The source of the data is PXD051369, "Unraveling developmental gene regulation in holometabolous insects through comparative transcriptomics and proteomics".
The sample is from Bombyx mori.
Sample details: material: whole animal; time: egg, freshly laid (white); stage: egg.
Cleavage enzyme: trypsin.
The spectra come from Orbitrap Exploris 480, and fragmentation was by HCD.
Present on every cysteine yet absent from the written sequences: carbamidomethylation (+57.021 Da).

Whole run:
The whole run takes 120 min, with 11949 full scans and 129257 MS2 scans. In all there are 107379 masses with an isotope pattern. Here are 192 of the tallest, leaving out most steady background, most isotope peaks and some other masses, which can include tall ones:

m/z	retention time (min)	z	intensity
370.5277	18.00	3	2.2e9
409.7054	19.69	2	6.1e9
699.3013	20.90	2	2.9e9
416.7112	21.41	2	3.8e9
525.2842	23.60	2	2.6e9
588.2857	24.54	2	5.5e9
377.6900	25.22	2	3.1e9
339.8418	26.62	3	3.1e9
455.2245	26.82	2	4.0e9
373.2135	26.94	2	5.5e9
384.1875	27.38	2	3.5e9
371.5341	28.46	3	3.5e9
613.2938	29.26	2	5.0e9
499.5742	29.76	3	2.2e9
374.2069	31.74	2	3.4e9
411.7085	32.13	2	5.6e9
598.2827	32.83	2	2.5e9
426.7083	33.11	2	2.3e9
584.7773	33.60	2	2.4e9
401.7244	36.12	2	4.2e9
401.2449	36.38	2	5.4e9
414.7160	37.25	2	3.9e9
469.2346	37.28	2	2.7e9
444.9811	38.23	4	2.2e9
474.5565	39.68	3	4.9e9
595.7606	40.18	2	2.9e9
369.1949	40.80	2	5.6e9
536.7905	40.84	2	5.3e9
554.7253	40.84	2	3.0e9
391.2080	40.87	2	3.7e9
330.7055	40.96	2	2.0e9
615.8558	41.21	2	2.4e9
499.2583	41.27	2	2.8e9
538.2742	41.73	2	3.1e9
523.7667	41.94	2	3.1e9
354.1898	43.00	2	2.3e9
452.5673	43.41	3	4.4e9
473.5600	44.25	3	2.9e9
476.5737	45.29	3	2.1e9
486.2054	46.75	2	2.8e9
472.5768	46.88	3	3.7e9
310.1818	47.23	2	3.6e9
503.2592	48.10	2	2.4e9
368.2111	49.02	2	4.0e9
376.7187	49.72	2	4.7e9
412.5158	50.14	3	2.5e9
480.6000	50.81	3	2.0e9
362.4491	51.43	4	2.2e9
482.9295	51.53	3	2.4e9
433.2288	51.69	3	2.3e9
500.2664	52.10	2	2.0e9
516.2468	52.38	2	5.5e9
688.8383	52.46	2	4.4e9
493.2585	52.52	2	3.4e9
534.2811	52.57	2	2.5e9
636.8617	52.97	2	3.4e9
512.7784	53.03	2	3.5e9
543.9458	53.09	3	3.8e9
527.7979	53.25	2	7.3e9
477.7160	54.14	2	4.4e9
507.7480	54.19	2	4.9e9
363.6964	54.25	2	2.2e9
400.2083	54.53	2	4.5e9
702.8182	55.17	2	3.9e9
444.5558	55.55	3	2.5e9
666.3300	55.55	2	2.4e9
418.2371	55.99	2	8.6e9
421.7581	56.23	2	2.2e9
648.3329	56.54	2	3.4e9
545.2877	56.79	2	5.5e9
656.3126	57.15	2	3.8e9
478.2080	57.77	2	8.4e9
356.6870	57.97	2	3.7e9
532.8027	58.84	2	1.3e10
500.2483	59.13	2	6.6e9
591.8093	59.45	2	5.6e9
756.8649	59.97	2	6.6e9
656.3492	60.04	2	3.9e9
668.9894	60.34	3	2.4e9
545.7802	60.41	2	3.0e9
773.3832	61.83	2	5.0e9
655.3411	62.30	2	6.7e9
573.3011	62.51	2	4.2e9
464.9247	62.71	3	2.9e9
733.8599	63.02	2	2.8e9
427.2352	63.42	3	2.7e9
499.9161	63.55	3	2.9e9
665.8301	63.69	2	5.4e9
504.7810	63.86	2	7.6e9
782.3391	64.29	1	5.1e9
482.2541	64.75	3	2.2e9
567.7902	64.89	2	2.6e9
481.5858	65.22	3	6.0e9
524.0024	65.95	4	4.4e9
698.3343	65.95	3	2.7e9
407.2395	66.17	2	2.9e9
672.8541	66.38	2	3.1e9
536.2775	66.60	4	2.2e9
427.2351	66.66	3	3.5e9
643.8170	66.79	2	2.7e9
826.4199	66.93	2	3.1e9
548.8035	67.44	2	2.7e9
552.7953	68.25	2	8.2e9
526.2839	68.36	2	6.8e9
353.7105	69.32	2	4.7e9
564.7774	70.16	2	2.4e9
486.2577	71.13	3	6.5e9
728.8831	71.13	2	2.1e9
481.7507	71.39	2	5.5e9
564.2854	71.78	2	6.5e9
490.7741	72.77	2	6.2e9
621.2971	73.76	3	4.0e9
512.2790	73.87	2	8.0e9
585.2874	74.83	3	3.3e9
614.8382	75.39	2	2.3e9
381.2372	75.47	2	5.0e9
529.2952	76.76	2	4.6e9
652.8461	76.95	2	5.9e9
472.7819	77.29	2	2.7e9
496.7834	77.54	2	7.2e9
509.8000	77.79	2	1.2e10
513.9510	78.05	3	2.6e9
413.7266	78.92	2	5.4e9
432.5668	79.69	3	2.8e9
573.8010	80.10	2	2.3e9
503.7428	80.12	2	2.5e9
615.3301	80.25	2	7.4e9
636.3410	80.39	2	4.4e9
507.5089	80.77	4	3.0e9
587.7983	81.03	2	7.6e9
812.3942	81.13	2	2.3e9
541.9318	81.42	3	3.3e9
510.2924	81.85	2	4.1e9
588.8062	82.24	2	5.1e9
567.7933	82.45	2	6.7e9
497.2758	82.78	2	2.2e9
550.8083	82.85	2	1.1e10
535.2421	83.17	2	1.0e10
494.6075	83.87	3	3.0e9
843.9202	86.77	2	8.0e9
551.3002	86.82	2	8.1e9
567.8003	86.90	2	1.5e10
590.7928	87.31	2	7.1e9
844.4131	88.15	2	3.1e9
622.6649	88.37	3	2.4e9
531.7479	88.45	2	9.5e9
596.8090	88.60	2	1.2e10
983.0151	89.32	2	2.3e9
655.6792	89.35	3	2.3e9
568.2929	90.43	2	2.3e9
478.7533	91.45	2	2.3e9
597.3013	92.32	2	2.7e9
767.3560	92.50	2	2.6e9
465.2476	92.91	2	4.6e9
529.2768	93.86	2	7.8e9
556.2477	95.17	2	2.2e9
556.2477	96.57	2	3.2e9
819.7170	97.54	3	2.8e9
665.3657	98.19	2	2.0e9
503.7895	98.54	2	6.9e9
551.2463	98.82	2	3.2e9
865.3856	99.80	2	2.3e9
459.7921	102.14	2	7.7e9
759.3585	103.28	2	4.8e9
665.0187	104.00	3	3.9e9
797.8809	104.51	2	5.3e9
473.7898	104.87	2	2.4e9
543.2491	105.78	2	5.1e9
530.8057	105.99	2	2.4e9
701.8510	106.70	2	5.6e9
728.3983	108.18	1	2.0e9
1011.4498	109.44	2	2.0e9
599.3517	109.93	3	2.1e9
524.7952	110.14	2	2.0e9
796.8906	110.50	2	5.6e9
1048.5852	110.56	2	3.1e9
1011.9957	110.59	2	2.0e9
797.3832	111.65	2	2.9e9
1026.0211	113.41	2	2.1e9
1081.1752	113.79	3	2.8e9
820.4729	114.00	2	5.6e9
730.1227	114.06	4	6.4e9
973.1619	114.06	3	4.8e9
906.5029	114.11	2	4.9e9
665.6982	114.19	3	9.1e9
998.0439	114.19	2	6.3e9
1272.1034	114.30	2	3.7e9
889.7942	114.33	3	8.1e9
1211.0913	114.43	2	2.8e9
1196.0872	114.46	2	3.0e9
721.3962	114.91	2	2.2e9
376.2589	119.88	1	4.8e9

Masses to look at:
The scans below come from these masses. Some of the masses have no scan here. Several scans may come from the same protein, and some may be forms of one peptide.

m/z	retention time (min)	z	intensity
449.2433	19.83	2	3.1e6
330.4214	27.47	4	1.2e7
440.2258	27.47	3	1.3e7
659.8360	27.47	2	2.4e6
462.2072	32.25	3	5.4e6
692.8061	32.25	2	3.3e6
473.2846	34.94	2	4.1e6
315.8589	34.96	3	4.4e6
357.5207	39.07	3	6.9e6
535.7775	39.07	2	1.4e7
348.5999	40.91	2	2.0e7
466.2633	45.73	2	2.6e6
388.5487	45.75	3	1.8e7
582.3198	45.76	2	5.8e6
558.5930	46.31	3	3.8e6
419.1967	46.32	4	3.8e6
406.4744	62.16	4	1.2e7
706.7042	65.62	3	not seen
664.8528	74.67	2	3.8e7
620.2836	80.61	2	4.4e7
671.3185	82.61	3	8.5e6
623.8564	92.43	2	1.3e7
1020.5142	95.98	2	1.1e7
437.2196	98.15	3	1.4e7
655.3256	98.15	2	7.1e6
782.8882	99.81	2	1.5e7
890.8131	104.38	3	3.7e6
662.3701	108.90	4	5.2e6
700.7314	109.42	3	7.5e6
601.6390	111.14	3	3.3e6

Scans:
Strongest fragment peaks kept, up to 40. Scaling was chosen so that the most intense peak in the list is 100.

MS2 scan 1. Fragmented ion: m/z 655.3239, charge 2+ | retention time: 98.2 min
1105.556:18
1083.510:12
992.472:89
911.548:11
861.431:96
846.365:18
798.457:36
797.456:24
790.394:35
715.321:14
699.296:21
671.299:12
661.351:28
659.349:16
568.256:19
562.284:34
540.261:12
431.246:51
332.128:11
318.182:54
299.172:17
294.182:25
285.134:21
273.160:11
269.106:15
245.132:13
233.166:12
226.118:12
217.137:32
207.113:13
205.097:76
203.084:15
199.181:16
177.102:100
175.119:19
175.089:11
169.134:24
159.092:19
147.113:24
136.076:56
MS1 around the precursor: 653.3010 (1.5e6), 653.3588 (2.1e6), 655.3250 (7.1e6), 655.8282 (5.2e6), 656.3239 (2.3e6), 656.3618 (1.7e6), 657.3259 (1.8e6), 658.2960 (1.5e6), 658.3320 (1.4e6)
Putative peptide: GFIMAEVMHFK 0.99
Fragment ions:
y1	147.113
y2	294.182
y3	431.246
y4	562.284
y5	661.351
y6	790.394
y7	861.431
y8	992.472
y9	1105.556
b2	205.097
b3	318.182
a2	177.102
int(MA-CO)	175.089
int(MA)	203.084
int(IM-CO)	217.137
int(IM)	245.132
int(MH)	269.106
int(HF)	285.134
int(MAE)	332.128

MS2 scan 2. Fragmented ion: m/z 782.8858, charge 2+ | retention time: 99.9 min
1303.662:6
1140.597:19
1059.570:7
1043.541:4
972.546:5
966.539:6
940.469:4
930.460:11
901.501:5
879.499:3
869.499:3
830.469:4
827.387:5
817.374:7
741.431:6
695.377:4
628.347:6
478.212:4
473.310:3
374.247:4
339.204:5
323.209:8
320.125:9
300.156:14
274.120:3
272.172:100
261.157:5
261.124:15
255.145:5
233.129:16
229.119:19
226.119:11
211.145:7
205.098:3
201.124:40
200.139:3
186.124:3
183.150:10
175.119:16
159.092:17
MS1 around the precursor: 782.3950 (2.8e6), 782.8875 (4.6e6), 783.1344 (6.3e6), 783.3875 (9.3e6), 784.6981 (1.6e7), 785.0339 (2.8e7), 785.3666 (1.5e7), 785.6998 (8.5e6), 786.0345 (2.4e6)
Putative peptide: FGDWSAADIEVLNK 0.90
Fragment ions:
y2	261.157
y4	473.310
y7	830.469
y8	901.501
y9	972.546
y10	1059.570
b2	205.098
b3	320.125
imm. W	159.092

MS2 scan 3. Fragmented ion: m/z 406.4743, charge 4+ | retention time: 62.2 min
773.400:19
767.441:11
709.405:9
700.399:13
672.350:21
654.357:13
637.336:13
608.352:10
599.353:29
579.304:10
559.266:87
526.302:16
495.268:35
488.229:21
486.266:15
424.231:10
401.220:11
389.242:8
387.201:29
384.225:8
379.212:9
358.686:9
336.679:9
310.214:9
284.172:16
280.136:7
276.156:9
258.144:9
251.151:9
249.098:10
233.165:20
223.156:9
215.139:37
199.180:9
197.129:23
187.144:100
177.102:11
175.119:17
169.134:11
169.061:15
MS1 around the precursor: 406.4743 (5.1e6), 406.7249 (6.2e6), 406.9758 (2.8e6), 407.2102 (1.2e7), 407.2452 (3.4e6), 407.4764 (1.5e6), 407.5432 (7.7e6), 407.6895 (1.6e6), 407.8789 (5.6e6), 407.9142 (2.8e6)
Putative peptide: LKDEEQLLQHIEK 0.90
Fragment ions:
y2	276.156
y3	389.242
y4	526.302
y5	654.357
y6	767.441
y6^2	384.225
y2-H2O	258.144
y5-NH3	637.336
Looks chimeric with: EGFITIAGM[Oxidation]HK (3+), giving y2 284.172, y4 488.229, y5 559.266, y6 672.350, y7 773.400

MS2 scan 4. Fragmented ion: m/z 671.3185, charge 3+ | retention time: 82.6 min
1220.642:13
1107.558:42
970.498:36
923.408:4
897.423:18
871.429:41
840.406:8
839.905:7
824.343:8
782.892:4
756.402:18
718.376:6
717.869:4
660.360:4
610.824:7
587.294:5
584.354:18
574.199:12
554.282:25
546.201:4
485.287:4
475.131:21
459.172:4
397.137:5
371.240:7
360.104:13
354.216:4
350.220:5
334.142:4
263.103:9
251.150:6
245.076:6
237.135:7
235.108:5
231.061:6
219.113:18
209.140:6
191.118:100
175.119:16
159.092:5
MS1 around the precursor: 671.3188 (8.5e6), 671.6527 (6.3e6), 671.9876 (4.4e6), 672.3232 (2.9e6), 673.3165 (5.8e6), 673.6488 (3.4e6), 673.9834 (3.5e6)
Putative peptide: AFDDEDVIHVDGDVNPVR 0.99
Fragment ions:
y1	175.119
y3	371.240
y4	485.287
y5	584.354
y7	756.402
y8	871.429
y9	970.498
y10	1107.558
y10^2	554.282
y11	1220.642
y11^2	610.824
y12^2	660.360
y13^2	717.869
y15^2	839.905
y16^2	897.423
b2	219.113
b3	334.142
y3-NH3	354.216
a2	191.118
int(HV-CO)	209.140
int(DD)	231.061
int(FD-CO)	235.108
int(HV)	237.135
int(DE)	245.076
int(IH)	251.150
int(FD)	263.103
int(VIH)	350.220
int(DDE)	360.104
int(DEDV)	459.172
int(DDED)	475.131
y13^2 iso1	718.376
y15^2 iso1	840.406

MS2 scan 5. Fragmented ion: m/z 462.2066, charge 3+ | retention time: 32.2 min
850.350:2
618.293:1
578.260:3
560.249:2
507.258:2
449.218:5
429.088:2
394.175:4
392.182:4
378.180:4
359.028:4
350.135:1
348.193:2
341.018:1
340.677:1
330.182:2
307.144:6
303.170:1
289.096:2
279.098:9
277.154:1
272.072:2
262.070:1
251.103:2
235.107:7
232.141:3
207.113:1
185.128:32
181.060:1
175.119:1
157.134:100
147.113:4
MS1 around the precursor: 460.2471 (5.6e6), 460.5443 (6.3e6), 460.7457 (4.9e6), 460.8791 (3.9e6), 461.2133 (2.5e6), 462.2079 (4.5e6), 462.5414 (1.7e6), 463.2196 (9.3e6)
Putative peptide: DFKEEGTEAACK 0.90
Fragment ions:
y1	147.113
y2	307.144
y3	378.180
y4	449.218
y5	578.260
y5-H2O	560.249
a2	235.107

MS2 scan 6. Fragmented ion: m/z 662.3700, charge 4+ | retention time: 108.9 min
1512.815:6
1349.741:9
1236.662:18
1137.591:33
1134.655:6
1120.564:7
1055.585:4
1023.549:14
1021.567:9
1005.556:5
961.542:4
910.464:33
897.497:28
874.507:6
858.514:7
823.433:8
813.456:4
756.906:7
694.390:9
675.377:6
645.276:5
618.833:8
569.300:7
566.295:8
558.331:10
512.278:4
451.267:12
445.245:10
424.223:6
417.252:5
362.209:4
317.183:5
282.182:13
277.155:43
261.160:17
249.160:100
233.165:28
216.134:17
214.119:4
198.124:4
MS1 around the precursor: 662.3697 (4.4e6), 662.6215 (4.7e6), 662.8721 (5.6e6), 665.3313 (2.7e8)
Putative peptide: YLFLTSKPALYLVNLSEKDYIR 0.99
Fragment ions:
y3	451.267
y4	566.295
y5	694.390
y6	823.433
y7	910.464
y8	1023.549
y8^2	512.278
y9	1137.591
y9^2	569.300
y10	1236.662
y10^2	618.833
y11	1349.741
y11^2	675.377
y12	1512.815
y12^2	756.906
y13^2	813.456
y15^2	897.497
y16^2	961.542
y18^2	1055.585
b2	277.155
b3	424.223
b9	1021.567
b10	1134.655
y9-NH3	1120.564
a2	249.160
int(SK-H2O)	198.124
int(VN)	214.119
int(SK)	216.134
int(LF-CO)	233.165
int(LF)	261.160
int(PAL)	282.182
int(TSK)	317.183
int(FLT)	362.209
int(PALY)	445.245
int(PALYL)	558.331

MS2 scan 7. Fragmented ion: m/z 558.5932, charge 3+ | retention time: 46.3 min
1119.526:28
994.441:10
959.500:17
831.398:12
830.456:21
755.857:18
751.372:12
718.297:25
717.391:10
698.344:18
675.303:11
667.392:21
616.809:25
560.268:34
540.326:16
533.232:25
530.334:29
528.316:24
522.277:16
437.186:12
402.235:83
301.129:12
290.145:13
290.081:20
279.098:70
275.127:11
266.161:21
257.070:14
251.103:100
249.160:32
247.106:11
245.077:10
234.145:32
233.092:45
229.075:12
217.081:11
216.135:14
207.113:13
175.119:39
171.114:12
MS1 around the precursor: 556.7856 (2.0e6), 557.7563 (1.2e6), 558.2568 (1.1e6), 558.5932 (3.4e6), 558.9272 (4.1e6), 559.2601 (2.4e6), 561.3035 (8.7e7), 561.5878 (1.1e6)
Putative peptide: YDYLCEYHKPASK 0.99
Fragment ions:
y2	234.145
y4	402.235
y5	530.334
y6	667.392
y7	830.456
y8	959.500
y9	1119.526
y9^2	560.268
y10^2	616.809
y11^2	698.344
y12^2	755.857
b2	279.098
y2-H2O	216.135
a2	251.103
int(HK)	266.161
int(CE)	290.081
int(YH)	301.129
int(YLC)	437.186

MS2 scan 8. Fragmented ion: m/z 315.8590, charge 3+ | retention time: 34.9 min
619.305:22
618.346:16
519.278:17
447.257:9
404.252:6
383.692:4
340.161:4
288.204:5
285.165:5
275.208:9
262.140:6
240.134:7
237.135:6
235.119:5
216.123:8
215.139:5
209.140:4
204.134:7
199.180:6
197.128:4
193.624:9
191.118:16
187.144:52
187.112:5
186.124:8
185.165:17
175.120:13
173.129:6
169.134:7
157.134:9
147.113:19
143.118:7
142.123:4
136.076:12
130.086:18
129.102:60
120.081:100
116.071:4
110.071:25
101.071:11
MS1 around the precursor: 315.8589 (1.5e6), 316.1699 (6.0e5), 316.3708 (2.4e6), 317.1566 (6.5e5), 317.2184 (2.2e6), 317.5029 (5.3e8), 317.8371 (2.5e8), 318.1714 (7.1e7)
Putative peptide: TILVDEKK 0.99
Fragment ions:
y1	147.113
y2	275.208
y3	404.252
y4	519.278
y5	618.346
b2	215.139
y1-H2O	129.102
y1-NH3	130.086
y3-H2O^2	193.624
b2-H2O	197.128
a2	187.144

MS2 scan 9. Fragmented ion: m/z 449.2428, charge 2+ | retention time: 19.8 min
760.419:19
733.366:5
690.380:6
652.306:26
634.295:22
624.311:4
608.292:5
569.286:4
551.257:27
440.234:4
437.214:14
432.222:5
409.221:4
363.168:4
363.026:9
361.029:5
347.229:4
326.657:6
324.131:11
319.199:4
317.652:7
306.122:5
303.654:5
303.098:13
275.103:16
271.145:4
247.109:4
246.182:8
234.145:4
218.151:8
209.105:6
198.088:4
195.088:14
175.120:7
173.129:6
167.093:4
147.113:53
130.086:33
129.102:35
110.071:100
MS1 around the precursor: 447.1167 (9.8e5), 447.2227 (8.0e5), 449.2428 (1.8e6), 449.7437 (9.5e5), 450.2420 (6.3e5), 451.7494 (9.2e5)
Putative peptide: HGEINTVK 0.99
Fragment ions:
y1	147.113
y2	246.182
y3	347.229
y7	760.419
b2	195.088
b3	324.131
b4	437.214
b5	551.257
b6	652.306
b6^2	326.657
y1-H2O	129.102
y1-NH3	130.086
b3-H2O	306.122
b6-H2O	634.295
b6-H2O^2	317.652
b7-H2O	733.366
a2	167.093
a4	409.221
a6	624.311
precursor-H2O^2	440.234
imm. H	110.071

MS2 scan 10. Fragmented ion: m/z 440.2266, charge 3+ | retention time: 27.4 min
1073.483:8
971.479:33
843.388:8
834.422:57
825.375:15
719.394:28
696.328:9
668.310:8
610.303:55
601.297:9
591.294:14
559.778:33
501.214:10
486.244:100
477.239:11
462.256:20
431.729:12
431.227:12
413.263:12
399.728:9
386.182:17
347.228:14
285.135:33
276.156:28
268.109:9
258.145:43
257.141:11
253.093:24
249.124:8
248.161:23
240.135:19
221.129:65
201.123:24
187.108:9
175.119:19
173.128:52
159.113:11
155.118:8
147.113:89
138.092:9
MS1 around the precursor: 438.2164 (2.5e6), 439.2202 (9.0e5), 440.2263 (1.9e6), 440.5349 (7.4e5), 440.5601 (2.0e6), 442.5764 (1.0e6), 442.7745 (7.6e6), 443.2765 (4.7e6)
Putative peptide: VTFHDKESVEK 0.99
Fragment ions:
y1	147.113
y2	276.156
y4	462.256
y5	591.294
y6	719.394
y7	834.422
y8	971.479
y8^2	486.244
y9^2	559.778
y10^2	610.303
b2	201.123
y2-H2O	258.145
y8-H2O^2	477.239
y10-H2O^2	601.297
a2	173.128
int(SV-CO)	159.113
int(SV)	187.108
int(TF-CO)	221.129
int(TF)	249.124
int(HD)	253.093
int(FH-CO)	257.141
int(FH)	285.135
int(TFH)	386.182

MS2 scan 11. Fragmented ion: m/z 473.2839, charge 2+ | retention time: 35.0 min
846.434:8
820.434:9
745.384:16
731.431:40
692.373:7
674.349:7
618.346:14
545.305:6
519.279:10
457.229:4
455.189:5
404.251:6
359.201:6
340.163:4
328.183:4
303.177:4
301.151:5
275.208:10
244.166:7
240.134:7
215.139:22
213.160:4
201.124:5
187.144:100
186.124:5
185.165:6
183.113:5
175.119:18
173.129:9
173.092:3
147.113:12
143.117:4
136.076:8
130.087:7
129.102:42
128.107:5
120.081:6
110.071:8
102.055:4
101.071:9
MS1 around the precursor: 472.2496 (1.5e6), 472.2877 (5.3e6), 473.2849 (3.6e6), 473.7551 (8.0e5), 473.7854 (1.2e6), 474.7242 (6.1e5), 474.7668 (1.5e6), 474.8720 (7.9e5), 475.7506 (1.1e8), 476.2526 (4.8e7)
Same neutral mass as scan 8, at another charge and at about the same time. Recurring here: that scan's b2, y1, y2, y3, y4 and y5.
Putative peptide: TILVDEKK 0.99
Fragment ions:
y1	147.113
y2	275.208
y3	404.251
y4	519.279
y5	618.346
y6	731.431
b2	215.139
y1-H2O	129.102
y1-NH3	130.087
a2	187.144
int(LV-CO)	185.165
int(LV)	213.160
int(LVDE)	457.229
imm. E	102.055

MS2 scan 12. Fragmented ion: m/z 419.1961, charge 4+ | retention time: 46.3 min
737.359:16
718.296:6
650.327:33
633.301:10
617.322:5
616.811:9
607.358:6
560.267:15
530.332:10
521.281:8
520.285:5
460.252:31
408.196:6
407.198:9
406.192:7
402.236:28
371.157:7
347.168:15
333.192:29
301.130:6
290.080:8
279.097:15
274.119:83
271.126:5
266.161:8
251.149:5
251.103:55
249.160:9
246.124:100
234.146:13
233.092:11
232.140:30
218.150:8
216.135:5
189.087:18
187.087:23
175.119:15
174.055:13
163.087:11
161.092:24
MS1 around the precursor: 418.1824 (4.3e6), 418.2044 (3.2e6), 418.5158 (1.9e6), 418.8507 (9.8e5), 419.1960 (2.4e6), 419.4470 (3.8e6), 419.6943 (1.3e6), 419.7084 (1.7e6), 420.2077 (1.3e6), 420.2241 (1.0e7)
The same neutral mass as scan 7, in a different charge state and at about the same time. Shared peaks include that scan's b2, y2, y4, y5, y9^2 and y10^2.
Putative peptide: YDYLCEYHKPASK 0.99
Fragment ions:
y2	234.146
y4	402.236
y5	530.332
y9^2	560.267
y10^2	616.811
b2	279.097
y2-H2O	216.135
a2	251.103

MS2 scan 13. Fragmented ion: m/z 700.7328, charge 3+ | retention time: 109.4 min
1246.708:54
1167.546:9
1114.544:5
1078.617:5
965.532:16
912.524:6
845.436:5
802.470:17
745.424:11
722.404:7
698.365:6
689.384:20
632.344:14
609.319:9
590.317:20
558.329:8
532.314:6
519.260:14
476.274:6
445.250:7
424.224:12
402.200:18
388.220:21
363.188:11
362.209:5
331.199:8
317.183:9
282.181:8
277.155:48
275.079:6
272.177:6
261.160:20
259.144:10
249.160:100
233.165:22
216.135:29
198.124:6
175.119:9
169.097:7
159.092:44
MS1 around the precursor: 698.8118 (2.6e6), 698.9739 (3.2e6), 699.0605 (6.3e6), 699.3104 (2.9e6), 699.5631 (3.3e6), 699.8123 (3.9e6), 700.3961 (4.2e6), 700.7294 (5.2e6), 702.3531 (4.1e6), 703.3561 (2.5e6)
Putative peptide: YLFLTSKPALYLVNLSEK as its M+1 isotope 0.99
Fragment ions:
y3	363.188
y4	476.274
y5	590.317
y6	689.384
y7	802.470
y8	965.532
y9	1078.617
y11	1246.708
b2	277.155
b3	424.224
b16^2	912.524
b2-H2O	259.144
a2	249.160
int(PA)	169.097
int(SK-H2O)	198.124
int(SK)	216.135
int(LF-CO)	233.165
int(LF)	261.160
int(PAL)	282.181
int(TSK)	317.183
int(FLT)	362.209
int(PALYL)	558.329

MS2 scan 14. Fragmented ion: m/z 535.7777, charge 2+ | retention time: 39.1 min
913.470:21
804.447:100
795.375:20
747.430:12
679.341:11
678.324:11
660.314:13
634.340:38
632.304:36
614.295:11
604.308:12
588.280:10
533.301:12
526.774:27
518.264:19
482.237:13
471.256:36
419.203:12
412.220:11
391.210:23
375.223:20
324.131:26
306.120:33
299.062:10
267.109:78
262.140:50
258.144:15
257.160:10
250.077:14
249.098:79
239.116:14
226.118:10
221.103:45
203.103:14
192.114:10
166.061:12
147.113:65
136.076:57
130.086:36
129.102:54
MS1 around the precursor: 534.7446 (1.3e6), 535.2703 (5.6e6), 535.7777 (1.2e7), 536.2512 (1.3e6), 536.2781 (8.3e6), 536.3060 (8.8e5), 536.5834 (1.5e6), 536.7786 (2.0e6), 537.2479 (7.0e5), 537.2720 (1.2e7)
Putative peptide: EHGITSALDK 0.99
Fragment ions:
y1	147.113
y2	262.140
y3	375.223
y6	634.340
y7	747.430
y8	804.447
y9^2	471.256
b2	267.109
b3	324.131
y1-H2O	129.102
y1-NH3	130.086
y5-H2O^2	258.144
b2-H2O	249.098
b3-H2O	306.120
b4-H2O	419.203
b7-H2O	678.324
a2	239.116
precursor-H2O^2	526.774

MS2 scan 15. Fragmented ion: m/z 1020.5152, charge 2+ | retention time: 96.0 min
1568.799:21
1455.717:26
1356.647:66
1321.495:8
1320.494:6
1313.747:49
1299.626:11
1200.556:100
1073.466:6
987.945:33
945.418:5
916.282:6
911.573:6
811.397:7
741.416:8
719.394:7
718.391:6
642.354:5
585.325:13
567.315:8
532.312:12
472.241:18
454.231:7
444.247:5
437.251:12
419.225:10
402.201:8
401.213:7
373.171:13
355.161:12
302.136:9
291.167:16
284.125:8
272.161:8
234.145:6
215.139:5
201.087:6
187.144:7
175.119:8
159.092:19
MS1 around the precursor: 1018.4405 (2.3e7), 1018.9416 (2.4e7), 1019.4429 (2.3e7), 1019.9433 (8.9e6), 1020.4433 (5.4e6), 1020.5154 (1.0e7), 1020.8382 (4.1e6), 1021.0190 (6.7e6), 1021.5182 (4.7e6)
Putative peptide: AETAVLVGVPYEASTDYVR 0.99
Fragment ions:
y1	175.119
y3	437.251
y7	811.397
y10	1200.556
y11	1299.626
y12	1356.647
y13	1455.717
y14	1568.799
b2	201.087
b3	302.136
b4	373.171
b5	472.241
b6	585.325
b8	741.416
b3-H2O	284.125
b4-H2O	355.161
b5-H2O	454.231
b6-H2O	567.315
a5	444.247
int(TAV)	272.161

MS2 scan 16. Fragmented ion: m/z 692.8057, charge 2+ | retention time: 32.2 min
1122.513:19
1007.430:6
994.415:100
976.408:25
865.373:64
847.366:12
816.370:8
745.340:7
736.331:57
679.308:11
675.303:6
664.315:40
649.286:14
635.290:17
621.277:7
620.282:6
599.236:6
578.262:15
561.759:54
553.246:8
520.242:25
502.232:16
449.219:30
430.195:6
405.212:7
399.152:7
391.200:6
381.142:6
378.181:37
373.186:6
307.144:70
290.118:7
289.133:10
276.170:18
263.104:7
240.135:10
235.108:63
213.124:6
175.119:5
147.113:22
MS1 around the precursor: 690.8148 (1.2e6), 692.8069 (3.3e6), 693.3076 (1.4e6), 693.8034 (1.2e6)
The same neutral mass as scan 5, in a different charge state and at about the same time. Recurring here: scan 5's y1, y2, y3, y4 and y5.
Putative peptide: DFKEEGTEAACK 0.99
Fragment ions:
y1	147.113
y2	307.144
y3	378.181
y4	449.219
y5	578.262
y6	679.308
y7	736.331
y8	865.373
y9	994.415
y10	1122.513
y10^2	561.759
y11^2	635.290
b2	263.104
b3	391.200
b4	520.242
b5	649.286
b9	1007.430
y2-H2O	289.133
y2-NH3	290.118
y8-H2O	847.366
y9-H2O	976.408
y10-NH3^2	553.246
b3-H2O	373.186
b4-H2O	502.232
a2	235.108
int(FK)	276.170
int(FKE)	405.212

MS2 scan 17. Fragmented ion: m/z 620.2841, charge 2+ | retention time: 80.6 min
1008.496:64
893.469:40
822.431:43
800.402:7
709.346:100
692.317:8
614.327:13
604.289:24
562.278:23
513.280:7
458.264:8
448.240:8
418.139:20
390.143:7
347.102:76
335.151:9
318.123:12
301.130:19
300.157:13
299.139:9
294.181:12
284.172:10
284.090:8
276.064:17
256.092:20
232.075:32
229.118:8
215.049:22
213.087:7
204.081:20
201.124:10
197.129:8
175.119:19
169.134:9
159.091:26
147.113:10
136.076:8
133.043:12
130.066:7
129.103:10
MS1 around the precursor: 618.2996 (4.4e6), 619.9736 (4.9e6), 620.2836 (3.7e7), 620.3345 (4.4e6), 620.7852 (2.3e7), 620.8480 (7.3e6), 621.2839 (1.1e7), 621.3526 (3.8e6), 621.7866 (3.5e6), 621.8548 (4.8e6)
Putative peptide: ACDAIFNLCR 0.99
Fragment ions:
y1	175.119
y2	335.151
y4	562.278
y5	709.346
y6	822.431
y7	893.469
y8	1008.496
b2	232.075
b3	347.102
b4	418.139
y2-NH3	318.123
y5-NH3	692.317
a2	204.081
a4	390.143
int(CD)	276.064
int(DAI)	300.157
imm. C(cam)	133.043

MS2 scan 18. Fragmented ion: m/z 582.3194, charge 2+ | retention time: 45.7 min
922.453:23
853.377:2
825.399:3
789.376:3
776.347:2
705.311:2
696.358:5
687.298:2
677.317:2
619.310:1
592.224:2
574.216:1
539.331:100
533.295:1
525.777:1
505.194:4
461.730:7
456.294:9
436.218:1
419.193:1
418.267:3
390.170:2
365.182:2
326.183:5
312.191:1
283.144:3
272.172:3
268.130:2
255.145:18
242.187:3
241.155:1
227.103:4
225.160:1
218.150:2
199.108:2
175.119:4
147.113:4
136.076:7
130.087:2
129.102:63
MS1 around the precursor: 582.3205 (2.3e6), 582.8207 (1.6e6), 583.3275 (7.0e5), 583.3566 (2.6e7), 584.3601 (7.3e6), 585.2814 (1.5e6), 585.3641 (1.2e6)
Putative peptide: LKPEYDSLAK 0.99
Fragment ions:
y1	147.113
y2	218.150
y4	418.267
y5	533.295
y6	696.358
y7	825.399
y8	922.453
y8^2	461.730
y9^2	525.777
b2	242.187
y1-H2O	129.102
y1-NH3	130.087
b2-NH3	225.160
int(PEYD)	505.194
int(PEYDS)	592.224
int(PEYDSL)	705.311
imm. Y	136.076

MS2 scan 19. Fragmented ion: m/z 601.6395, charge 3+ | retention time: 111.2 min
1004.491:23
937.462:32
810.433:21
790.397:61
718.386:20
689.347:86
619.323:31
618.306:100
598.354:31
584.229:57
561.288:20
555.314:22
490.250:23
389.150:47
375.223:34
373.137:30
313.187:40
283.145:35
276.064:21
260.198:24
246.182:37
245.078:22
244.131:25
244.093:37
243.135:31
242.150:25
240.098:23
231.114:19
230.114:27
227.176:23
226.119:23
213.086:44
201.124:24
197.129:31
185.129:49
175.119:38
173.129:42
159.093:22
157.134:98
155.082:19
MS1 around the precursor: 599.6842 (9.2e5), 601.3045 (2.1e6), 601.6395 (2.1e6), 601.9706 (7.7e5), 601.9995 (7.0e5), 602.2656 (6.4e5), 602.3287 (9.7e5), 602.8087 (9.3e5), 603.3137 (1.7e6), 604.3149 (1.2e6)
Putative peptide: ALQLEYFFTAGADEVK as its M+1 isotope 0.99
Fragment ions:
y2	246.182
y3	375.223
y4	490.250
y5	561.288
y6	618.306
y7	689.347
y8	790.397
y9	937.462
b2	185.129
b3	313.187
b5	555.314
a2	157.134
int(TAG)	230.114
int(LQ)	242.150
int(LE)	243.135
int(GAD)	244.093
int(DE)	245.078
int(GADE)	373.137

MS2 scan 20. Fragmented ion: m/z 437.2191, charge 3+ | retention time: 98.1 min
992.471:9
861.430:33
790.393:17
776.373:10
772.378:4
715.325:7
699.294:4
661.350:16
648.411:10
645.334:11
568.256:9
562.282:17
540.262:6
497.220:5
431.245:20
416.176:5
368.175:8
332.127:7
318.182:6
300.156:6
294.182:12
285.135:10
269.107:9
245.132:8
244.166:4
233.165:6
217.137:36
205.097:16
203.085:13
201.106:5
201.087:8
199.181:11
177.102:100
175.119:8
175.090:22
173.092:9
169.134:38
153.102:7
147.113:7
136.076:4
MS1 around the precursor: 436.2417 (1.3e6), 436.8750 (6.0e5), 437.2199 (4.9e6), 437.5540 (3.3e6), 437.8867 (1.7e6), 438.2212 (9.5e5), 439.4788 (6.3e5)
Same neutral mass as scan 1, in a different charge state and at about the same time. Recurring here: scan 1's y1, y2, y3, y4, y5, y6, y7 and y8.
Putative peptide: GFIMAEVMHFK 0.99
Fragment ions:
y1	147.113
y2	294.182
y3	431.245
y4	562.282
y5	661.350
y6	790.393
y7	861.430
y8	992.471
b2	205.097
b3	318.182
y6-H2O	772.378
a2	177.102
int(AE-CO)	173.092
int(MA-CO)	175.090
int(AE)	201.087
int(MA)	203.085
int(IM-CO)	217.137
int(IM)	245.132
int(MH)	269.107
int(HF)	285.135
int(AEV)	300.156
int(MAE)	332.127
int(VMH)	368.175
int(MHF)	416.176
int(EVMH)	497.220

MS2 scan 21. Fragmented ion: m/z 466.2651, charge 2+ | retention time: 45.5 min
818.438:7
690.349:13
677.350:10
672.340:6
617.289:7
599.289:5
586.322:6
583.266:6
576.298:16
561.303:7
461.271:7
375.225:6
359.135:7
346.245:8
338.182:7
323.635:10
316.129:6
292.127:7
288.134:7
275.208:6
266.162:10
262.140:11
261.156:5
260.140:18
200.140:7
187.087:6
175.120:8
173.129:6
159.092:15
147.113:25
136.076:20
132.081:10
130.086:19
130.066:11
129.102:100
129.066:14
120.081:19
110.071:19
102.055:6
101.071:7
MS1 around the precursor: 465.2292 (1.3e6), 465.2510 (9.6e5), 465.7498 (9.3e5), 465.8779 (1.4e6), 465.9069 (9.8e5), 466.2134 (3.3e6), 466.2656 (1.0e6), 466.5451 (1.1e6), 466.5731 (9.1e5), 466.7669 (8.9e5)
Putative peptide: LKEWIDK 0.99
Fragment ions:
y1	147.113
y2	262.140
y3	375.225
y4	561.303
y5	690.349
y6	818.438
y1-H2O	129.102
y1-NH3	130.086
y5-H2O	672.340
imm. E	102.055
imm. W	159.092

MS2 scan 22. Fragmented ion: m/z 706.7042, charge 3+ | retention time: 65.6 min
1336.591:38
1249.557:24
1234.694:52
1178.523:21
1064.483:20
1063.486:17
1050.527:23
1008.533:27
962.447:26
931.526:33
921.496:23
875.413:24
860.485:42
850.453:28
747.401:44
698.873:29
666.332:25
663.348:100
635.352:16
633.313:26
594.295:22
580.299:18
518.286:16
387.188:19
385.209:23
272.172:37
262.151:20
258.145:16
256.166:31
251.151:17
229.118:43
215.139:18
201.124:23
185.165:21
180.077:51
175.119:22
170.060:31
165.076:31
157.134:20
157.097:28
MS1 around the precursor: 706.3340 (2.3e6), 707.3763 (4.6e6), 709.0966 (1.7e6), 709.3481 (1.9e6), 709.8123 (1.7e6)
Putative peptide: ALSEHGAVVEGHALSVAVESR 0.90
Fragment ions:
y1	175.119
y2	262.151
y7	747.401
y8	860.485
y9	931.526
b11	1050.527
b12^2	594.295
y17-H2O^2	850.453
a2	157.134
int(SVA)	258.145
int(VVEG)	385.209
int(AVES)	387.188

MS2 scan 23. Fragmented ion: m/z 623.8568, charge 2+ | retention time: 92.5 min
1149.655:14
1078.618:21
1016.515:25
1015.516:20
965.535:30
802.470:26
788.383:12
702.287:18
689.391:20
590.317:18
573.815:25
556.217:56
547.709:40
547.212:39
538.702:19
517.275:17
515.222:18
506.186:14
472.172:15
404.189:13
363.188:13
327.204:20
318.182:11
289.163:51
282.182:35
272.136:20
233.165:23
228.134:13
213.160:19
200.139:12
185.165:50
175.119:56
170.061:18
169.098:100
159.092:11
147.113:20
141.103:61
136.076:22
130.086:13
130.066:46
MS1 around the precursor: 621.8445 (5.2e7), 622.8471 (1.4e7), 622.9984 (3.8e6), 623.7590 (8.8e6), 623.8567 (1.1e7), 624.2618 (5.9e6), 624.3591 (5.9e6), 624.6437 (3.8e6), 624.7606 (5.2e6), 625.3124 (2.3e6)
Putative peptide: PALYLVNLSEK 0.99
Fragment ions:
y1	147.113
y3	363.188
y5	590.317
y6	689.391
y7	802.470
y8	965.535
y9	1078.618
y10	1149.655
b2	169.098
b3	282.182
y1-NH3	130.086
a2	141.103
int(LVN)	327.204
imm. Y	136.076

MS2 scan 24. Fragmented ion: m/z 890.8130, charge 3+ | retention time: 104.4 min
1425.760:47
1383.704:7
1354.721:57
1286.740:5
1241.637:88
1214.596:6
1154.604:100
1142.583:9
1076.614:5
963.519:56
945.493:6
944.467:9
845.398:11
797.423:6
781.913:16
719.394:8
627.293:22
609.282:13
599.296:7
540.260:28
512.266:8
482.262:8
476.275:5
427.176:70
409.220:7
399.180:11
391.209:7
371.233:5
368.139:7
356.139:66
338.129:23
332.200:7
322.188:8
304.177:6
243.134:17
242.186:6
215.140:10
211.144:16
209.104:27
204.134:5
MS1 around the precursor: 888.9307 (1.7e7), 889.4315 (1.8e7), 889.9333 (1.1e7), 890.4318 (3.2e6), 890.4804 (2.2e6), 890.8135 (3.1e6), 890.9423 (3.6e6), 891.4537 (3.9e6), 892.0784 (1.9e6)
Putative peptide: LKEWIDKNDPGSPLIPFSGVLESK as its M+1 isotope 0.90
Fragment ions:
y4	476.275
y7	719.394
y9	963.519
y9^2	482.262
y10	1076.614
y12	1286.740
b2	242.186
b3	371.233
b9	1142.583
b12	1383.704
b14^2	797.423
y9-H2O	945.493

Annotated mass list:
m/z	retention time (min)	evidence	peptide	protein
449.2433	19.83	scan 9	HGEINTVK	RRM domain-containing protein (A0A8R1WIA4)
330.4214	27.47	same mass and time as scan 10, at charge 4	VTFHDKESVEK	RRM domain-containing protein (A0A8R1WIA4)
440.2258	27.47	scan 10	VTFHDKESVEK	RRM domain-containing protein (A0A8R1WIA4)
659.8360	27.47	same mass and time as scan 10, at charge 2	VTFHDKESVEK	RRM domain-containing protein (A0A8R1WIA4)
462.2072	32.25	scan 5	DFKEEGTEAACK	Obg-like ATPase 1 (Q1HQC4)
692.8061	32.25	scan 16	DFKEEGTEAACK	Obg-like ATPase 1 (Q1HQC4)
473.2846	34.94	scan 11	TILVDEKK	Obg-like ATPase 1 (Q1HQC4)
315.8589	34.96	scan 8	TILVDEKK	Obg-like ATPase 1 (Q1HQC4)
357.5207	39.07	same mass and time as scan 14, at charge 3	EHGITSALDK	Obg-like ATPase 1 (Q1HQC4)
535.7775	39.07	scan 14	EHGITSALDK	Obg-like ATPase 1 (Q1HQC4)
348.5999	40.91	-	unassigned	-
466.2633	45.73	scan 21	LKEWIDK	Obg-like ATPase 1 (Q1HQC4)
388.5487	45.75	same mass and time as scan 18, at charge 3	LKPEYDSLAK	Obg-like ATPase 1 (Q1HQC4)
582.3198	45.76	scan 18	LKPEYDSLAK	Obg-like ATPase 1 (Q1HQC4)
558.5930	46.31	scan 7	YDYLCEYHKPASK	Obg-like ATPase 1 (Q1HQC4)
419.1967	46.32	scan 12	YDYLCEYHKPASK	Obg-like ATPase 1 (Q1HQC4)
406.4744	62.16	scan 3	LKDEEQLLQHIEK	Obg-like ATPase 1 (Q1HQC4)
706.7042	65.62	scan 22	ALSEHGAVVEGHALSVAVESR	RRM domain-containing protein (A0A8R1WIA4)
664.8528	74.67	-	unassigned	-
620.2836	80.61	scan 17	ACDAIFNLCR	Obg-like ATPase 1 (Q1HQC4)
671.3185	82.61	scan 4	AFDDEDVIHVDGDVNPVR	Obg-like ATPase 1 (Q1HQC4)
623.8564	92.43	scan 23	PALYLVNLSEK	Obg-like ATPase 1 (Q1HQC4)
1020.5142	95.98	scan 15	AETAVLVGVPYEASTDYVR	RRM domain-containing protein (A0A8R1WIA4)
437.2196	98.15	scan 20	GFIMAEVMHFK	Obg-like ATPase 1 (Q1HQC4)
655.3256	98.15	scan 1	GFIMAEVMHFK	Obg-like ATPase 1 (Q1HQC4)
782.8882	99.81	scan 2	FGDWSAADIEVLNK	Obg-like ATPase 1 (Q1HQC4)
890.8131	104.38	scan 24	LKEWIDKNDPGSPLIPFSGVLESK as its M+1 isotope	Obg-like ATPase 1 (Q1HQC4)
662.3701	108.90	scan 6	YLFLTSKPALYLVNLSEKDYIR	Obg-like ATPase 1 (Q1HQC4)
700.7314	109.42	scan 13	YLFLTSKPALYLVNLSEK as its M+1 isotope	Obg-like ATPase 1 (Q1HQC4)
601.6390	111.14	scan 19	ALQLEYFFTAGADEVK as its M+1 isotope	Obg-like ATPase 1 (Q1HQC4)

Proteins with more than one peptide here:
- Scans 1, 2, 3, 4, 5, 6, 7, 8, 11, 12, 13, 14, 16, 17, 18, 19, 20, 21, 23 and 24: 16 peptides of Obg-like ATPase 1 (732871, Q1HQC4). These scans cover residues 70-82, 115-142, 153-165, 178-187, 190-197, 201-236, 245-268, 283-292, 300-315 and 339-361 of its 397 residues.
- Scans 9, 10, 15 and 22: 4 peptides of RRM domain-containing protein (A0A8R1WIA4). These scans cover residues 114-121, 151-190 and 215-225 of its 359 residues.